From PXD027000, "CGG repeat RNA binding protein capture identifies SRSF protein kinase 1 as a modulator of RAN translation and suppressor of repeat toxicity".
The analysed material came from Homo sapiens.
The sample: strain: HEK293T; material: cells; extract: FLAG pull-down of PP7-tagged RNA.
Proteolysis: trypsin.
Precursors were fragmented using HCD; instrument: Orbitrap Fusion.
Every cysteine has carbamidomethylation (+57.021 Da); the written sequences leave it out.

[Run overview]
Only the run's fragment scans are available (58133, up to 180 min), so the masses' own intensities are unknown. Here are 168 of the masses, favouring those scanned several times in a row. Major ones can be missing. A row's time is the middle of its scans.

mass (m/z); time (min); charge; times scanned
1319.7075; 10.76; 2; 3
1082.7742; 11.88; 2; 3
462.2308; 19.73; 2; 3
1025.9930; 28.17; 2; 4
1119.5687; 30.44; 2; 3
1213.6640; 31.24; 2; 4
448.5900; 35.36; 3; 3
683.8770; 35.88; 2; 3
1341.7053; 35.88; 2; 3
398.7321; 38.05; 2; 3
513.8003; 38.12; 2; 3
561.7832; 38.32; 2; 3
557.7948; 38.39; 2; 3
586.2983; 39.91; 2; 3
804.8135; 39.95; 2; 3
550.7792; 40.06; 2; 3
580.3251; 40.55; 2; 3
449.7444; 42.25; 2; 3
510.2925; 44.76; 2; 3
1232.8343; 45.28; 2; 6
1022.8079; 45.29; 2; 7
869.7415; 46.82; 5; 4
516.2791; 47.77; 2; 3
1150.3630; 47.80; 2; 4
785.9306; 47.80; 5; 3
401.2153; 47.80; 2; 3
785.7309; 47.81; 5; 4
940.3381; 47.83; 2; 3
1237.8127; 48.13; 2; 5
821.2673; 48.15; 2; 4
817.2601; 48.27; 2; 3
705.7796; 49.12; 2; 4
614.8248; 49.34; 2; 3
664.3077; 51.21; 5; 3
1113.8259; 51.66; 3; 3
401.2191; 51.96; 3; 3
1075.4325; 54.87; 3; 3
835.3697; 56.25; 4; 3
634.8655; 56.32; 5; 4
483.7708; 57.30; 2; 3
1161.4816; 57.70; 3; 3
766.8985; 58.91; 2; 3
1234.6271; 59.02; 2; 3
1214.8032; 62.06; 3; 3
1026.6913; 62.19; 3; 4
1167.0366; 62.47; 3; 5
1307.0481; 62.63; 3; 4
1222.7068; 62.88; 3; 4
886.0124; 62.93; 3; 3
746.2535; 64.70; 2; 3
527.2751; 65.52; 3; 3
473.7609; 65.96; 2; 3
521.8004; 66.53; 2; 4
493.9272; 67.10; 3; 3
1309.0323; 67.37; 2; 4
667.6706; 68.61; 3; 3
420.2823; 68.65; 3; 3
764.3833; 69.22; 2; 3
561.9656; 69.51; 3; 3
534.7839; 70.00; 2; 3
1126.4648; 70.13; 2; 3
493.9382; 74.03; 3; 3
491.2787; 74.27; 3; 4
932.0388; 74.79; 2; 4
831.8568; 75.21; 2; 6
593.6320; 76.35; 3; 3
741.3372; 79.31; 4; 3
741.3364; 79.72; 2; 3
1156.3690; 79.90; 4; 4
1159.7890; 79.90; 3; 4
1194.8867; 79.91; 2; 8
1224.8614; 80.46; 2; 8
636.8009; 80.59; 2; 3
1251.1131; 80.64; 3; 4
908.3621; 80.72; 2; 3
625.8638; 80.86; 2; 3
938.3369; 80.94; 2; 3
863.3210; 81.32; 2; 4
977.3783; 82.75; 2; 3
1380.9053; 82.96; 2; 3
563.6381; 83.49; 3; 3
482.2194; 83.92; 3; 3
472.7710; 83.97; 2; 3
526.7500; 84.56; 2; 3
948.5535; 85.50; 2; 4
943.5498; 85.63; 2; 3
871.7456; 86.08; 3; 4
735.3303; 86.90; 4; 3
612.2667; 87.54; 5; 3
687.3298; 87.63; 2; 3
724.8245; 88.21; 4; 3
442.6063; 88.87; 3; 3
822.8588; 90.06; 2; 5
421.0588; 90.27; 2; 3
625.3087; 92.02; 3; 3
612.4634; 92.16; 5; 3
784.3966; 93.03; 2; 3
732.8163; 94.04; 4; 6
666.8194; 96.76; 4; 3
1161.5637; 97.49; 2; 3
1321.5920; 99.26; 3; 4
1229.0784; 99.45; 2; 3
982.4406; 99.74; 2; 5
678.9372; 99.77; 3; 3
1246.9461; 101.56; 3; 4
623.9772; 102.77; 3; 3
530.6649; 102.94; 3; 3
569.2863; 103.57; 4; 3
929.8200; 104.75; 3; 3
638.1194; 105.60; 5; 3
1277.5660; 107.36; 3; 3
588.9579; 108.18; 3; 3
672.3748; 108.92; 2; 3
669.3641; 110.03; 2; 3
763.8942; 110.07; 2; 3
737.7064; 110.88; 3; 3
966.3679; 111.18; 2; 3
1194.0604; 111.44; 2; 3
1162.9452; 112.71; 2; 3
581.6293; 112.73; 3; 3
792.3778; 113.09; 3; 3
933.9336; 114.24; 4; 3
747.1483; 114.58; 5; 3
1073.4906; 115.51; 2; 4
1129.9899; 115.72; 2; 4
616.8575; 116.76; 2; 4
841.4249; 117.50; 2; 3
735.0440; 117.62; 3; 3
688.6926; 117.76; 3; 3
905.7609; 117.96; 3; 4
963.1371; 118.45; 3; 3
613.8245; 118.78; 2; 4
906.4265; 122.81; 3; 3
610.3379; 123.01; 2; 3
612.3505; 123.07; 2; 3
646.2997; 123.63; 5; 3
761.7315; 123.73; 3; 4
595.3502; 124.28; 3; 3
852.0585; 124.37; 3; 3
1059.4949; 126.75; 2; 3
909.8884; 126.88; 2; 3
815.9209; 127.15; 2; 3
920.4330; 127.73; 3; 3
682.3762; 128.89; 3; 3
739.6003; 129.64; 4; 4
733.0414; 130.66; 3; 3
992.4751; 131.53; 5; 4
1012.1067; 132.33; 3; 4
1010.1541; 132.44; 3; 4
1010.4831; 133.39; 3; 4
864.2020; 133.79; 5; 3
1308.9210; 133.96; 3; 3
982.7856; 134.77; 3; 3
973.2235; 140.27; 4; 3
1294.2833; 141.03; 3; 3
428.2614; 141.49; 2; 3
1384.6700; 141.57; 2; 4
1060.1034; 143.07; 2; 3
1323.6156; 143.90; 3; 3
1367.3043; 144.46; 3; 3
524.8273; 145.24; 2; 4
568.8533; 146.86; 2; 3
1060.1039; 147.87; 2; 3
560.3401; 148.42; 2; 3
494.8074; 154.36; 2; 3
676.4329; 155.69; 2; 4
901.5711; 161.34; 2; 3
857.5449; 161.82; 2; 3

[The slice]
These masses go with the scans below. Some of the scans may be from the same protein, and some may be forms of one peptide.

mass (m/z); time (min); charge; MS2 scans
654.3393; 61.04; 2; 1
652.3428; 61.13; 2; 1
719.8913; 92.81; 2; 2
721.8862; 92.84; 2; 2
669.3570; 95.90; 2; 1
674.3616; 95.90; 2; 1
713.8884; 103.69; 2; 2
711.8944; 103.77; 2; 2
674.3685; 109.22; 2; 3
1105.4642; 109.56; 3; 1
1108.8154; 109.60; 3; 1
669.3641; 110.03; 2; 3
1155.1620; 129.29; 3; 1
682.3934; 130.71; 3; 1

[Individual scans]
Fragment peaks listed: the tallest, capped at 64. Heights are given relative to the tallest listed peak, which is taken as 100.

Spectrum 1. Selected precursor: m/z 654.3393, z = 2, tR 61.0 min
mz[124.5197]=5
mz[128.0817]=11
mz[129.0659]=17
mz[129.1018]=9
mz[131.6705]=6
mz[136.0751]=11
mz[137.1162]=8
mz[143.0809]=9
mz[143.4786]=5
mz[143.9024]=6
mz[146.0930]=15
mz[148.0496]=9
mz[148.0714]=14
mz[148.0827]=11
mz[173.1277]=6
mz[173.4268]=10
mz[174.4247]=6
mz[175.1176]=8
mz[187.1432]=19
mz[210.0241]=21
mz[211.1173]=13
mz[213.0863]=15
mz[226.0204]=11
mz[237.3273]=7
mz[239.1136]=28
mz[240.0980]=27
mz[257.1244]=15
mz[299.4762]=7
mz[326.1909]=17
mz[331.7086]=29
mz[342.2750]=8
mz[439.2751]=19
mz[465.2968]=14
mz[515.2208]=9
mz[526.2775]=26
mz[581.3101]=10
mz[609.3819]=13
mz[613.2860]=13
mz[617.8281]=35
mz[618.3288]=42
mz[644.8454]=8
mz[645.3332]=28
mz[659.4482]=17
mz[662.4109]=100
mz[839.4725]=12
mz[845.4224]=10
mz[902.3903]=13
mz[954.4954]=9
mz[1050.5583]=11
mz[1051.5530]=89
Ions assigned:
1051.55: y10
239.11: b2-H2O
645.33: parent-H2O²⁺
240.10: b2-NH3
526.28: y10²⁺
439.28: y4
326.19: y3
257.12: b2
613.29: int. PDTEAV
609.38: y6
839.47: y8
581.31: y11-H2O²⁺
954.50: y9
137.12: y1-H2O
Hits:
#1 QQPDTEAVLNGK[+8.0142] (confident)
From: Methylosome subunit pICln (CLNS1A, P54105)

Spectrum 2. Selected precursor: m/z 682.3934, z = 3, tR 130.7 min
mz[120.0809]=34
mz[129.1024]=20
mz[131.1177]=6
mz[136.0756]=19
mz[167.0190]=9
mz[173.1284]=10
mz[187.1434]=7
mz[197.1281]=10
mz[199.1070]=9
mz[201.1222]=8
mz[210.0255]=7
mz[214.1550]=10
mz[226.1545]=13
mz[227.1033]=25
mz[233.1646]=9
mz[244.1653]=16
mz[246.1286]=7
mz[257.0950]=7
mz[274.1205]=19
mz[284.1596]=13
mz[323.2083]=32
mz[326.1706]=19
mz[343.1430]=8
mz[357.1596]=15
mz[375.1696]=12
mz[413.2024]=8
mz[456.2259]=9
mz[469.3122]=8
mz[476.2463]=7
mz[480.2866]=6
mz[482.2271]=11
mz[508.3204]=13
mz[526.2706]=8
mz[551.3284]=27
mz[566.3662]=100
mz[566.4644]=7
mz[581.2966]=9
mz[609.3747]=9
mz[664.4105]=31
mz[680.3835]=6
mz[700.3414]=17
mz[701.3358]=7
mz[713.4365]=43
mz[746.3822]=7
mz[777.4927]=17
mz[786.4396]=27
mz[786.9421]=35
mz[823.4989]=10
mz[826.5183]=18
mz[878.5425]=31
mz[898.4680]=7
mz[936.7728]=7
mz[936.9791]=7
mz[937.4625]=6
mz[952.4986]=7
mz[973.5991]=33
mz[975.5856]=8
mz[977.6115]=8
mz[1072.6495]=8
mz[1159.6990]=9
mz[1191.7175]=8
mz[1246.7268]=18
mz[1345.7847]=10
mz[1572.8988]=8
Ions assigned:
664.41: y6
878.54: y8
551.33: y5
777.49: y7
214.16: a2
977.61: y9
1191.72: y11
526.27: b9-NH3²⁺
476.25: b8-H2O²⁺
480.29: y4
Hits:
#1 QLLDDHK[+4.0251]DVVTLLAEGLR[+6.0201] (probable)
From: Branched-chain alpha-ketoacid dehydrogenase kinase (BCKDK, O14874)

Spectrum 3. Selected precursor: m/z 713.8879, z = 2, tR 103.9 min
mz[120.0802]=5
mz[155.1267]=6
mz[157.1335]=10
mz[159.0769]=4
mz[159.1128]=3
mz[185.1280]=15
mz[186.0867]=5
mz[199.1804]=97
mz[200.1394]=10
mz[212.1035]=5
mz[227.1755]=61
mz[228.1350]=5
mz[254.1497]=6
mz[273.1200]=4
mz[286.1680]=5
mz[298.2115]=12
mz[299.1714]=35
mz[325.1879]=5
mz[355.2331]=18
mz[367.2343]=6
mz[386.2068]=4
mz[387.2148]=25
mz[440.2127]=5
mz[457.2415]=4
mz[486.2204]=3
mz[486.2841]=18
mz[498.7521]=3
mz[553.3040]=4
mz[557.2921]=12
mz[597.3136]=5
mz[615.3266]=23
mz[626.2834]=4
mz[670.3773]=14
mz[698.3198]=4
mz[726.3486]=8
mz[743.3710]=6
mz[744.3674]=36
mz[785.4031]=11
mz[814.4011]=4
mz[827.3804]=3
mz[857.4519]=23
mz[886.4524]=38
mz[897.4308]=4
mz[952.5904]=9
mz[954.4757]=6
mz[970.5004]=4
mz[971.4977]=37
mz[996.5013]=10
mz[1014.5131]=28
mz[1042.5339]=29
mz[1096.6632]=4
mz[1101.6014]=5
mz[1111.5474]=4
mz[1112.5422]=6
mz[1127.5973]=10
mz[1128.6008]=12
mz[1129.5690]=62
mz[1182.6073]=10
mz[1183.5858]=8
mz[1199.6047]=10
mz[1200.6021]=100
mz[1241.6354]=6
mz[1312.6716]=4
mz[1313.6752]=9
Ions assigned:
1200.60: y11
199.18: a2
1129.57: y10
227.18: b2
971.50: y8
744.37: y6
299.17: int. ANL
1042.53: y9
387.21: y3
857.45: y7
615.33: y5
486.28: y4
185.13: int. LA
298.21: b3
157.13: int. LA-CO
200.14: int. NL-CO
1313.68: y12
1183.59: y11-NH3
367.23: b4-H2O
155.13: y1
954.48: y8-NH3
1112.54: y10-NH3
597.31: y5-H2O
286.17: y2
228.14: int. NL
186.09: int. AN
159.08: int. AS
1111.55: y10-H2O
553.30: b6-NH3
386.21: int. SANL
273.12: int. SAN
486.22: int. NLEE
Hits:
#1 LLASANLEEVTMK[+8.0142] (confident)
From: Protein DEK (DEK, P35659)

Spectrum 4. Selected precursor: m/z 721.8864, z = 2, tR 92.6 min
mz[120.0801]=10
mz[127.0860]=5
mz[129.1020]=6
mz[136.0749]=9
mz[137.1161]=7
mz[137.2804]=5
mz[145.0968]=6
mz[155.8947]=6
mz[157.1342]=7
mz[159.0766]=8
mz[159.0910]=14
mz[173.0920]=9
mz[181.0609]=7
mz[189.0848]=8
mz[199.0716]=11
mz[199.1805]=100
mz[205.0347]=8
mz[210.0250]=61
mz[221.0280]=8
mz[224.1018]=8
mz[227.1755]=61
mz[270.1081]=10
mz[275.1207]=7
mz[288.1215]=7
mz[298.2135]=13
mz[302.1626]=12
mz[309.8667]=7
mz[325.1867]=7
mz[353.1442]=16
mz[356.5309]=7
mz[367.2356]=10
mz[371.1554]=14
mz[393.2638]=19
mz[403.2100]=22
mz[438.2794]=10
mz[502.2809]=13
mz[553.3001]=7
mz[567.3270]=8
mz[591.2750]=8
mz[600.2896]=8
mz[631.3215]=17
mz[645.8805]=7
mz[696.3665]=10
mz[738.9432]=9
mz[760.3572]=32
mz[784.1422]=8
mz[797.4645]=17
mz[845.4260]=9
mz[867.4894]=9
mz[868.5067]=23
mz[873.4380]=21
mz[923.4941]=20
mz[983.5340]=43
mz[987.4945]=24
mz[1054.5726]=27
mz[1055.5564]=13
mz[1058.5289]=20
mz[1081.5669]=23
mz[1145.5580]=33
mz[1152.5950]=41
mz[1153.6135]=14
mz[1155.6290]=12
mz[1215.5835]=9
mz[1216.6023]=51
Against scan 3, this peptide measures about 16.00 Da heavier. Shared peaks include that scan's b2 and b3. Shifted by that mass: scan 3's y2 to 302.16, y3 to 403.21, y4 to 502.28, y5 to 631.32, y6 to 760.36.
Ions assigned:
199.18: a2
227.18: b2
1216.60: y11
1152.60: y11-CH4SO
1145.56: y10
760.36: y6
987.49: y8
1081.57: y10-CH4SO
403.21: y3
873.44: y7
1058.53: y9
923.49: b9-H2O
631.32: y5
298.21: b3
502.28: y4
302.16: y2
438.28: y4-CH4SO
696.37: y6-CH4SO
367.24: b4-H2O
567.33: y5-CH4SO
159.08: int. AS
600.29: y11-NH3²⁺
553.30: b6-NH3
137.12: y1-H2O
Hits:
#1 LLASANLEEVTM[+15.9949]K[+8.0142] (confident)
From: Protein DEK (DEK, P35659)

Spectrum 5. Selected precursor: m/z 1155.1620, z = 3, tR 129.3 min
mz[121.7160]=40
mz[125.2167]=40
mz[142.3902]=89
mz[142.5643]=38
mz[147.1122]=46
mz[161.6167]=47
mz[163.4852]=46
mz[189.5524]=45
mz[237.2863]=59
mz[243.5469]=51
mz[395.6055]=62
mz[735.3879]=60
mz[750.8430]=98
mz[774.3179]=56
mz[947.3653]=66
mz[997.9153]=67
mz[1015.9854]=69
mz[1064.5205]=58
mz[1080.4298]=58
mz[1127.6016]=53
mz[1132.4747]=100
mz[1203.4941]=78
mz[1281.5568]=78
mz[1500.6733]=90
Ions assigned:
1132.47: y10
750.84: y14²⁺
1500.67: y14
1203.49: y11
947.37: y8
774.32: b13²⁺
Hits:
#1 TEDSIR[+6.0201]DYEDGMEVDTTPTVAGQFEDADVDH (possible)
From: Methylosome subunit pICln (CLNS1A, P54105), if the peptide is right

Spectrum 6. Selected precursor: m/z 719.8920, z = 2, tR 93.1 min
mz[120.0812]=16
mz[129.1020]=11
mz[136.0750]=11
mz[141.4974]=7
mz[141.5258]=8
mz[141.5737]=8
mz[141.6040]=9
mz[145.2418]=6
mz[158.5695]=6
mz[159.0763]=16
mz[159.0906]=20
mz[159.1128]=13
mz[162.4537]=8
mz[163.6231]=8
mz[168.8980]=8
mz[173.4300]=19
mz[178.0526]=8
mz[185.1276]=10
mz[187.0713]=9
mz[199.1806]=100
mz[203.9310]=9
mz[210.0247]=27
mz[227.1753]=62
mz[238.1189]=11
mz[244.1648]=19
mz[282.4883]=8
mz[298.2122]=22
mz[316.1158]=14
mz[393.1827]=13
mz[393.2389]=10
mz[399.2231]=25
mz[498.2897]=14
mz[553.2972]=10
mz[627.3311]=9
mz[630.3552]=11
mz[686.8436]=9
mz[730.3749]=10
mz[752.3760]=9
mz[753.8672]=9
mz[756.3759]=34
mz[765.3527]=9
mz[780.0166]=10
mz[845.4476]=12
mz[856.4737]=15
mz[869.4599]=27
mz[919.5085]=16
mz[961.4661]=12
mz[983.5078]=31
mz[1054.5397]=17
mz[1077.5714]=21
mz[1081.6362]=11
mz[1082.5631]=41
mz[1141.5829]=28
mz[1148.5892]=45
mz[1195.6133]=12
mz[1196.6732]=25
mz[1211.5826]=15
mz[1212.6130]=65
Relative to scan 4, this peptide measures about 3.99 Da lighter. The peaks in common include that scan's b2 and b3. Shifted by that mass: that scan's y3 to 399.22, y4 to 498.29, y5 to 627.33, y6 to 756.38, y7 to 869.46.
Ions assigned:
199.18: a2
1212.61: y11
227.18: b2
756.38: y6
983.51: y8
1141.58: y10
869.46: y7
399.22: y3
298.21: b3
1077.57: y10-CH4SO
1054.54: y9
159.08: int. AS
919.51: y8-CH4SO
498.29: y4
553.30: b6-NH3
185.13: int. LA
627.33: y5
Hits:
#1 LLASANLEEVTM[+15.9949]K[+4.0251] (confident)
From: Protein DEK (DEK, P35659)

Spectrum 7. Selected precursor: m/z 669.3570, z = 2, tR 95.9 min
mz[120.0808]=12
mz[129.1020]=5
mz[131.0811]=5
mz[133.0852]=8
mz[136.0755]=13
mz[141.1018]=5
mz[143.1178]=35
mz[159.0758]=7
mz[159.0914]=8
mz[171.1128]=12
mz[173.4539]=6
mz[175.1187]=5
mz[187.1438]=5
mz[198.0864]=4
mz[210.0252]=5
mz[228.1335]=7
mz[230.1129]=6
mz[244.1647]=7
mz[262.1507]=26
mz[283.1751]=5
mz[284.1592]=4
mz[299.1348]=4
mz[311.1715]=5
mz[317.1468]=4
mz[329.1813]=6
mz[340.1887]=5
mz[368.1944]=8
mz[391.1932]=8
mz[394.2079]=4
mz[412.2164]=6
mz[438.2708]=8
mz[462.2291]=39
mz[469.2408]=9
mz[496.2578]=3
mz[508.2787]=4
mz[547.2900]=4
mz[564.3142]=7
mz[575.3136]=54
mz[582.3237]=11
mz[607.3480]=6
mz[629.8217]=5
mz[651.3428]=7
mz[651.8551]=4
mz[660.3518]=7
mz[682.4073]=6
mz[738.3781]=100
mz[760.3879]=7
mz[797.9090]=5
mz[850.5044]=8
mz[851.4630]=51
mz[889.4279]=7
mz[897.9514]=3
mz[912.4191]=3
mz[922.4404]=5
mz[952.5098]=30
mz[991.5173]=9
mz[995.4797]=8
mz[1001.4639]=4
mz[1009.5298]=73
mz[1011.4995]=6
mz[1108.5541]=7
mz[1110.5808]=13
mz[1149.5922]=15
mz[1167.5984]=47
Ions assigned:
738.38: y6
1009.53: y9
575.31: y5
851.46: y7
1167.60: y11
462.23: y4
143.12: a2
952.51: y8
262.15: y2
1149.59: y11-H2O
1110.58: y10
136.08: imm Y
171.11: b2
582.32: b7-H2O
469.24: b6-H2O
991.52: y9-H2O
391.19: y3
368.19: b5-H2O
228.13: b3
660.35: parent-H2O²⁺
159.08: int. GT
329.18: b4
131.08: int. GT-CO
175.12: y1
311.17: b4-H2O
317.15: int. GTGT
Hits:
#1 GLGTGTLYIAESR (confident)
From: Methylosome subunit pICln (CLNS1A, P54105)

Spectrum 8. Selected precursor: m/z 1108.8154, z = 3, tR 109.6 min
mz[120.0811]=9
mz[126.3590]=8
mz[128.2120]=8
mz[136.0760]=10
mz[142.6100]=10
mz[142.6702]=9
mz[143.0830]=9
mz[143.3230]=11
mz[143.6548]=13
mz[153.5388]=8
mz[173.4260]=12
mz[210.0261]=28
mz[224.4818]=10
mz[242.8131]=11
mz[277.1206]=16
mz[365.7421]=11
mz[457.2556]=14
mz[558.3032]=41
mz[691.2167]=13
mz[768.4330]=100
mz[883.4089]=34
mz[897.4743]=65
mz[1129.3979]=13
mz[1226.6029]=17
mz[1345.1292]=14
Ions assigned:
768.43: y6
897.47: y7
558.30: y4
883.41: b7
1226.60: y10
277.12: b2
457.26: y3
120.08: imm F
Hits:
#1 FEEESK[+4.0251]EPVADEEEEDSDDDVEPITEFR[+6.0201] (probable)
From: Methylosome subunit pICln (CLNS1A, P54105)

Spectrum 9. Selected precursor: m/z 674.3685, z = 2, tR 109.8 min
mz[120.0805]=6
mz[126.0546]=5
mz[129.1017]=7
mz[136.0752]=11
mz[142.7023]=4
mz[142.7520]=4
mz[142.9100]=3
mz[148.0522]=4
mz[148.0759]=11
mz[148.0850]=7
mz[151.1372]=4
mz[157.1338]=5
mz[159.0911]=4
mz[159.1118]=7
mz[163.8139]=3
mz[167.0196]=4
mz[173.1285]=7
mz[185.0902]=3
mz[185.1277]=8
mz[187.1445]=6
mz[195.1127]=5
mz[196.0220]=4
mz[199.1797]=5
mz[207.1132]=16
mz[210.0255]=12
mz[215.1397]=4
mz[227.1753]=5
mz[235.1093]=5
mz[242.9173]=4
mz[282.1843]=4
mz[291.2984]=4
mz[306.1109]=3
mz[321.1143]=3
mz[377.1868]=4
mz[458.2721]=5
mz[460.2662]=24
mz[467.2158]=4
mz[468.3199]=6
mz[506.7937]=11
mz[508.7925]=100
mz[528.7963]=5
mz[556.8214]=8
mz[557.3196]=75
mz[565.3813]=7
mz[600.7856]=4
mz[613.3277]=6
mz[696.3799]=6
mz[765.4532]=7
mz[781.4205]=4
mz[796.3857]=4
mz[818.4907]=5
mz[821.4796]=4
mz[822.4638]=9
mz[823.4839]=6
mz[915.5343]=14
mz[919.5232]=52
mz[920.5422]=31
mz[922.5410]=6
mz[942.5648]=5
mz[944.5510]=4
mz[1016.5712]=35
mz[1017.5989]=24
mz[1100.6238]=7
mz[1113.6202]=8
Ions assigned:
508.79: y10²⁺
557.32: y11²⁺
919.52: y9
1016.57: y10
460.27: y9²⁺
207.11: a2
822.46: y8
1113.62: y11
185.13: y1
765.45: y7
120.08: imm F
468.32: y4
235.11: b2
195.11: int. PP
199.18: int. LL-CO
227.18: int. LL
Hits:
#1 SFPPPGPAEGLLR[+10.0083] (confident)
From: Methylosome subunit pICln (CLNS1A, P54105)

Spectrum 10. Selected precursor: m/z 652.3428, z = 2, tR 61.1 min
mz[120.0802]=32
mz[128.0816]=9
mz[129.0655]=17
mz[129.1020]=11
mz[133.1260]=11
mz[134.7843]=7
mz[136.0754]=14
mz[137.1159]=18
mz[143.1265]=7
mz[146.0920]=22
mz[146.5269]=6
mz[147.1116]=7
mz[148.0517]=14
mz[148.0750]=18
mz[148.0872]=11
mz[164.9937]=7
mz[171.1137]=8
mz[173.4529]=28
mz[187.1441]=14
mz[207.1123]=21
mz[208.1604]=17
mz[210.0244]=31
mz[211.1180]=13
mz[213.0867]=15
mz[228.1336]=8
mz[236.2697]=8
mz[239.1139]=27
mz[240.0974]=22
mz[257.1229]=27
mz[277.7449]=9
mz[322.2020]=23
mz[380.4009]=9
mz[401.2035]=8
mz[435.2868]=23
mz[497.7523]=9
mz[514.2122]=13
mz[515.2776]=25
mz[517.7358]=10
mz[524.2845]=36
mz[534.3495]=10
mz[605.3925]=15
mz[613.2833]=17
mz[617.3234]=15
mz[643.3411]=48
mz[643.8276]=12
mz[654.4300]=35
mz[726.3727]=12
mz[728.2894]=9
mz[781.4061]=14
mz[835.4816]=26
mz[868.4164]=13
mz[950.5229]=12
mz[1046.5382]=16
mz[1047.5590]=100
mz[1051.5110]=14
Against scan 1, the neutral mass is about 3.99 Da lighter. Shared peaks include scan 1's b2. Shifted by that mass: scan 1's y3 to 322.20, y4 to 435.29, y6 to 605.39, y8 to 835.48, y10 to 1047.56.
Ions assigned:
1047.56: y10
643.34: parent-H2O²⁺
524.28: y10²⁺
239.11: b2-H2O
257.12: b2
835.48: y8
515.28: y10-H2O²⁺
435.29: y4
322.20: y3
240.10: b2-NH3
208.16: y2
613.28: int. PDTEAV
213.09: int. PD
605.39: y6
514.21: int. PDTEA
643.83: parent-NH3²⁺
133.13: y1-H2O
534.35: y5
401.20: int. TEAV
171.11: int. AV
228.13: int. LN
Hits:
#1 QQPDTEAVLNGK[+4.0251] (confident)
From: Methylosome subunit pICln (CLNS1A, P54105)

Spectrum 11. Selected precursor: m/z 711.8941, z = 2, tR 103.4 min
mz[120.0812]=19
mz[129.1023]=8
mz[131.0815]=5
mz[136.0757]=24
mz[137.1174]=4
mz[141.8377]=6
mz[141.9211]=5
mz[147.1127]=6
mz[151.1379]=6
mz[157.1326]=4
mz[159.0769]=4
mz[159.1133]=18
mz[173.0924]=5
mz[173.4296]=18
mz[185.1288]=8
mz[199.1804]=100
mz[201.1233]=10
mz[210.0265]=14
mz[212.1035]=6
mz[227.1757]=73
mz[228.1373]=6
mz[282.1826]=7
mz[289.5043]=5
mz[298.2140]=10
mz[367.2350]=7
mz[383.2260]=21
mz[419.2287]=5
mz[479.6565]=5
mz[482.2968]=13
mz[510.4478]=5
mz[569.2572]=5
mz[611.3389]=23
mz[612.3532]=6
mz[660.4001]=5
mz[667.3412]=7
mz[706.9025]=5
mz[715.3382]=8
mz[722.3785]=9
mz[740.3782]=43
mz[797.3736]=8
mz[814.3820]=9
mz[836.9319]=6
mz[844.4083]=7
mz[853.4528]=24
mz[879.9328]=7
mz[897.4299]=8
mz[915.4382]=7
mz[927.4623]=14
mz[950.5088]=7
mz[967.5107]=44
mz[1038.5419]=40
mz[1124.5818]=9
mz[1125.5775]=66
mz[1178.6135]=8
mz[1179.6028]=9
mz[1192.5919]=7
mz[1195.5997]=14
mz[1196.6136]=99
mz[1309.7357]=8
Compared with scan 6, this peptide measures about 16.00 Da lighter. The peaks in common include scan 6's b2 and b3. Moved by the same mass: that scan's y3 to 383.23, y4 to 482.30, y5 to 611.34, y6 to 740.38, y7 to 853.45.
Ions assigned:
199.18: a2
1196.61: y11
227.18: b2
1125.58: y10
967.51: y8
740.38: y6
1038.54: y9
853.45: y7
611.34: y5
383.23: y3
482.30: y4
298.21: b3
201.12: int. VT
722.38: y6-H2O
1179.60: y11-NH3
1124.58: b11-NH3
185.13: int. LA
1178.61: y11-H2O
282.18: y2
367.24: b4-H2O
151.14: y1
131.08: int. AS-CO
157.13: int. LA-CO
159.08: int. AS
Hits:
#1 LLASANLEEVTMK[+4.0251] (confident)
From: Protein DEK (DEK, P35659)

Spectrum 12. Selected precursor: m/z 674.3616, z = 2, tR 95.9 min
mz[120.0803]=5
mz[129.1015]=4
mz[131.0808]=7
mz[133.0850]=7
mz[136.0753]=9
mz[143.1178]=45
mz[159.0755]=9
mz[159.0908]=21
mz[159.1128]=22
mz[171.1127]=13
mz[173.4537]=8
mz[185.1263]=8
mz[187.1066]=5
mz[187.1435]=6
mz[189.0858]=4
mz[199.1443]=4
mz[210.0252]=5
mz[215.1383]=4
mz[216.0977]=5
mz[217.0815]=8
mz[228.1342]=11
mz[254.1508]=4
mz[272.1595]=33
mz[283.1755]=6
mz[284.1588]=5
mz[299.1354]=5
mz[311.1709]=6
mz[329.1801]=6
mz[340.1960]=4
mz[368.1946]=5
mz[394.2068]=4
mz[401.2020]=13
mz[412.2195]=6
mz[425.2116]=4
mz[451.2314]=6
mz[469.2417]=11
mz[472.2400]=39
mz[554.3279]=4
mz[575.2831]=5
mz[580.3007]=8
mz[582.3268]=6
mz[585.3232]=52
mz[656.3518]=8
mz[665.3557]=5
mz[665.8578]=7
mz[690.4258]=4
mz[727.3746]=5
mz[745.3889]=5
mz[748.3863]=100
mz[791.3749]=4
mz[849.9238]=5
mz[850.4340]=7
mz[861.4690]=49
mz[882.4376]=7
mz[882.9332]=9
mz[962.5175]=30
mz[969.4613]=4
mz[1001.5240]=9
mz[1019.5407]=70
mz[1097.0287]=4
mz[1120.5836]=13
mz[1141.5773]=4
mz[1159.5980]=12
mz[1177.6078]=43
Against scan 7, the neutral mass is about 10.01 Da heavier. The peaks in common include scan 7's b2, b3 and b4. Moved by the same mass: scan 7's y1 to 185.13, y2 to 272.16, y3 to 401.20, y4 to 472.24, y5 to 585.32.
Ions assigned:
748.39: y6
1019.54: y9
585.32: y5
861.47: y7
143.12: a2
1177.61: y11
472.24: y4
272.16: y2
962.52: y8
171.11: b2
1120.58: y10
401.20: y3
1159.60: y11-H2O
469.24: b6-H2O
228.13: b3
1001.52: y9-H2O
159.08: int. GT
136.08: imm Y
580.30: y11-H2O²⁺
185.13: y1
217.08: int. ES
665.86: parent-H2O²⁺ 13C
131.08: int. GT-CO
582.33: b7-H2O
187.14: int. TL-CO
329.18: b4
311.17: b4-H2O
216.10: int. GTG
665.36: parent-H2O²⁺
368.19: b5-H2O
745.39: b8-H2O
254.15: y2-H2O
189.09: int. ES-CO
215.14: int. TL
Hits:
#1 GLGTGTLYIAESR[+10.0083] (confident)
From: Methylosome subunit pICln (CLNS1A, P54105)

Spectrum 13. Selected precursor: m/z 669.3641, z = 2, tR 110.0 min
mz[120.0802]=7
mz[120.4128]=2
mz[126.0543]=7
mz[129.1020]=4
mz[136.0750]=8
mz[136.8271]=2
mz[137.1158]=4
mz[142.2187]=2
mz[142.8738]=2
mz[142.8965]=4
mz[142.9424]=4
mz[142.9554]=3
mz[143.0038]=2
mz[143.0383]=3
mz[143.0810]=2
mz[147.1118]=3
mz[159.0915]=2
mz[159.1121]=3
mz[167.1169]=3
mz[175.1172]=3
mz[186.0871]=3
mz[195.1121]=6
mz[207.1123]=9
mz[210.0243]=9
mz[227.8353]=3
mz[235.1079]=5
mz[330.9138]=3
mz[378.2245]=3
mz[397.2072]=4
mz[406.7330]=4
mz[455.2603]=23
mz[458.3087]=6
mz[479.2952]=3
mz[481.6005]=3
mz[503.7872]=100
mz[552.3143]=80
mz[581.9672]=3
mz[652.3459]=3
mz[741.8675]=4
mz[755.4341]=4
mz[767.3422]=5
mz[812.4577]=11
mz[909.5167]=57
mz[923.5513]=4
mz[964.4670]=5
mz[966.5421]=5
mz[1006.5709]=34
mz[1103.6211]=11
Compared with scan 9, this peptide measures about 10.01 Da lighter. The peaks in common include scan 9's b2. Moved by the same mass: scan 9's y1 to 175.12, y4 to 458.31, y7 to 755.43, y8 to 812.46, y9 to 909.52.
Ions assigned:
503.79: y10²⁺
552.31: y11²⁺
909.52: y9
1006.57: y10
455.26: y9²⁺
1103.62: y11
812.46: y8
207.11: a2
120.08: imm F
458.31: y4
195.11: int. PP
235.11: b2
755.43: y7
406.73: y8²⁺
378.22: y7²⁺
175.12: y1
167.12: int. PP-CO
Hits:
#1 SFPPPGPAEGLLR (confident)
From: Methylosome subunit pICln (CLNS1A, P54105)

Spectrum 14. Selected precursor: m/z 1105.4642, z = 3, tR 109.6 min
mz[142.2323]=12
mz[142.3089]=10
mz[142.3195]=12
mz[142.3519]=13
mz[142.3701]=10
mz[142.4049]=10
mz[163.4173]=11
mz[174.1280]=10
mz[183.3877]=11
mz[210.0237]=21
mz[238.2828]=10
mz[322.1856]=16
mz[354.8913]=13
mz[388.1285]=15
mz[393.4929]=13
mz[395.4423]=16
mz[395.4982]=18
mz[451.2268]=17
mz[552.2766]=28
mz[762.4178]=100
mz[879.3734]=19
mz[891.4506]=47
Ions assigned:
762.42: y6
891.45: y7
552.28: y4
879.37: b7
451.23: y3
322.19: y2
Hits:
#1 FEEESKEPVADEEEEDSDDDVEPITEFR (possible)
From: Methylosome subunit pICln (CLNS1A, P54105), if the peptide is right

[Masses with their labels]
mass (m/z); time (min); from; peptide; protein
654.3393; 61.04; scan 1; QQPDTEAVLNGK[+8.0142]; CLNS1A
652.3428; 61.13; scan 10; QQPDTEAVLNGK[+4.0251]; CLNS1A
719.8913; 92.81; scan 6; LLASANLEEVTM[+15.9949]K[+4.0251]; DEK
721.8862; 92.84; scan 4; LLASANLEEVTM[+15.9949]K[+8.0142]; DEK
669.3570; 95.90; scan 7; GLGTGTLYIAESR; CLNS1A
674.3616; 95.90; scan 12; GLGTGTLYIAESR[+10.0083]; CLNS1A
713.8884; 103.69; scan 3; LLASANLEEVTMK[+8.0142]; DEK
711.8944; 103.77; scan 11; LLASANLEEVTMK[+4.0251]; DEK
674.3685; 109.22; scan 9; SFPPPGPAEGLLR[+10.0083]; CLNS1A
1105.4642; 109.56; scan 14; FEEESKEPVADEEEEDSDDDVEPITEFR (uncertain); CLNS1A, if the peptide is right
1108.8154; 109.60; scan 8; FEEESK[+4.0251]EPVADEEEEDSDDDVEPITEFR[+6.0201]; CLNS1A
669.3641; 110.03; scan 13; SFPPPGPAEGLLR; CLNS1A
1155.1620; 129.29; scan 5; TEDSIR[+6.0201]DYEDGMEVDTTPTVAGQFEDADVDH (uncertain); CLNS1A, if the peptide is right
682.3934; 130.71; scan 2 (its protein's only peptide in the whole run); QLLDDHK[+4.0251]DVVTLLAEGLR[+6.0201]; BCKDK (rests on one peptide)

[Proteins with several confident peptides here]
- Scans 1, 7, 8, 9, 10, 12 and 13: 4 peptides of Methylosome subunit pICln (CLNS1A, P54105). These scans cover residues 6-43 and 86-113 of its 237 residues. Scans 5 and 14 may belong here too.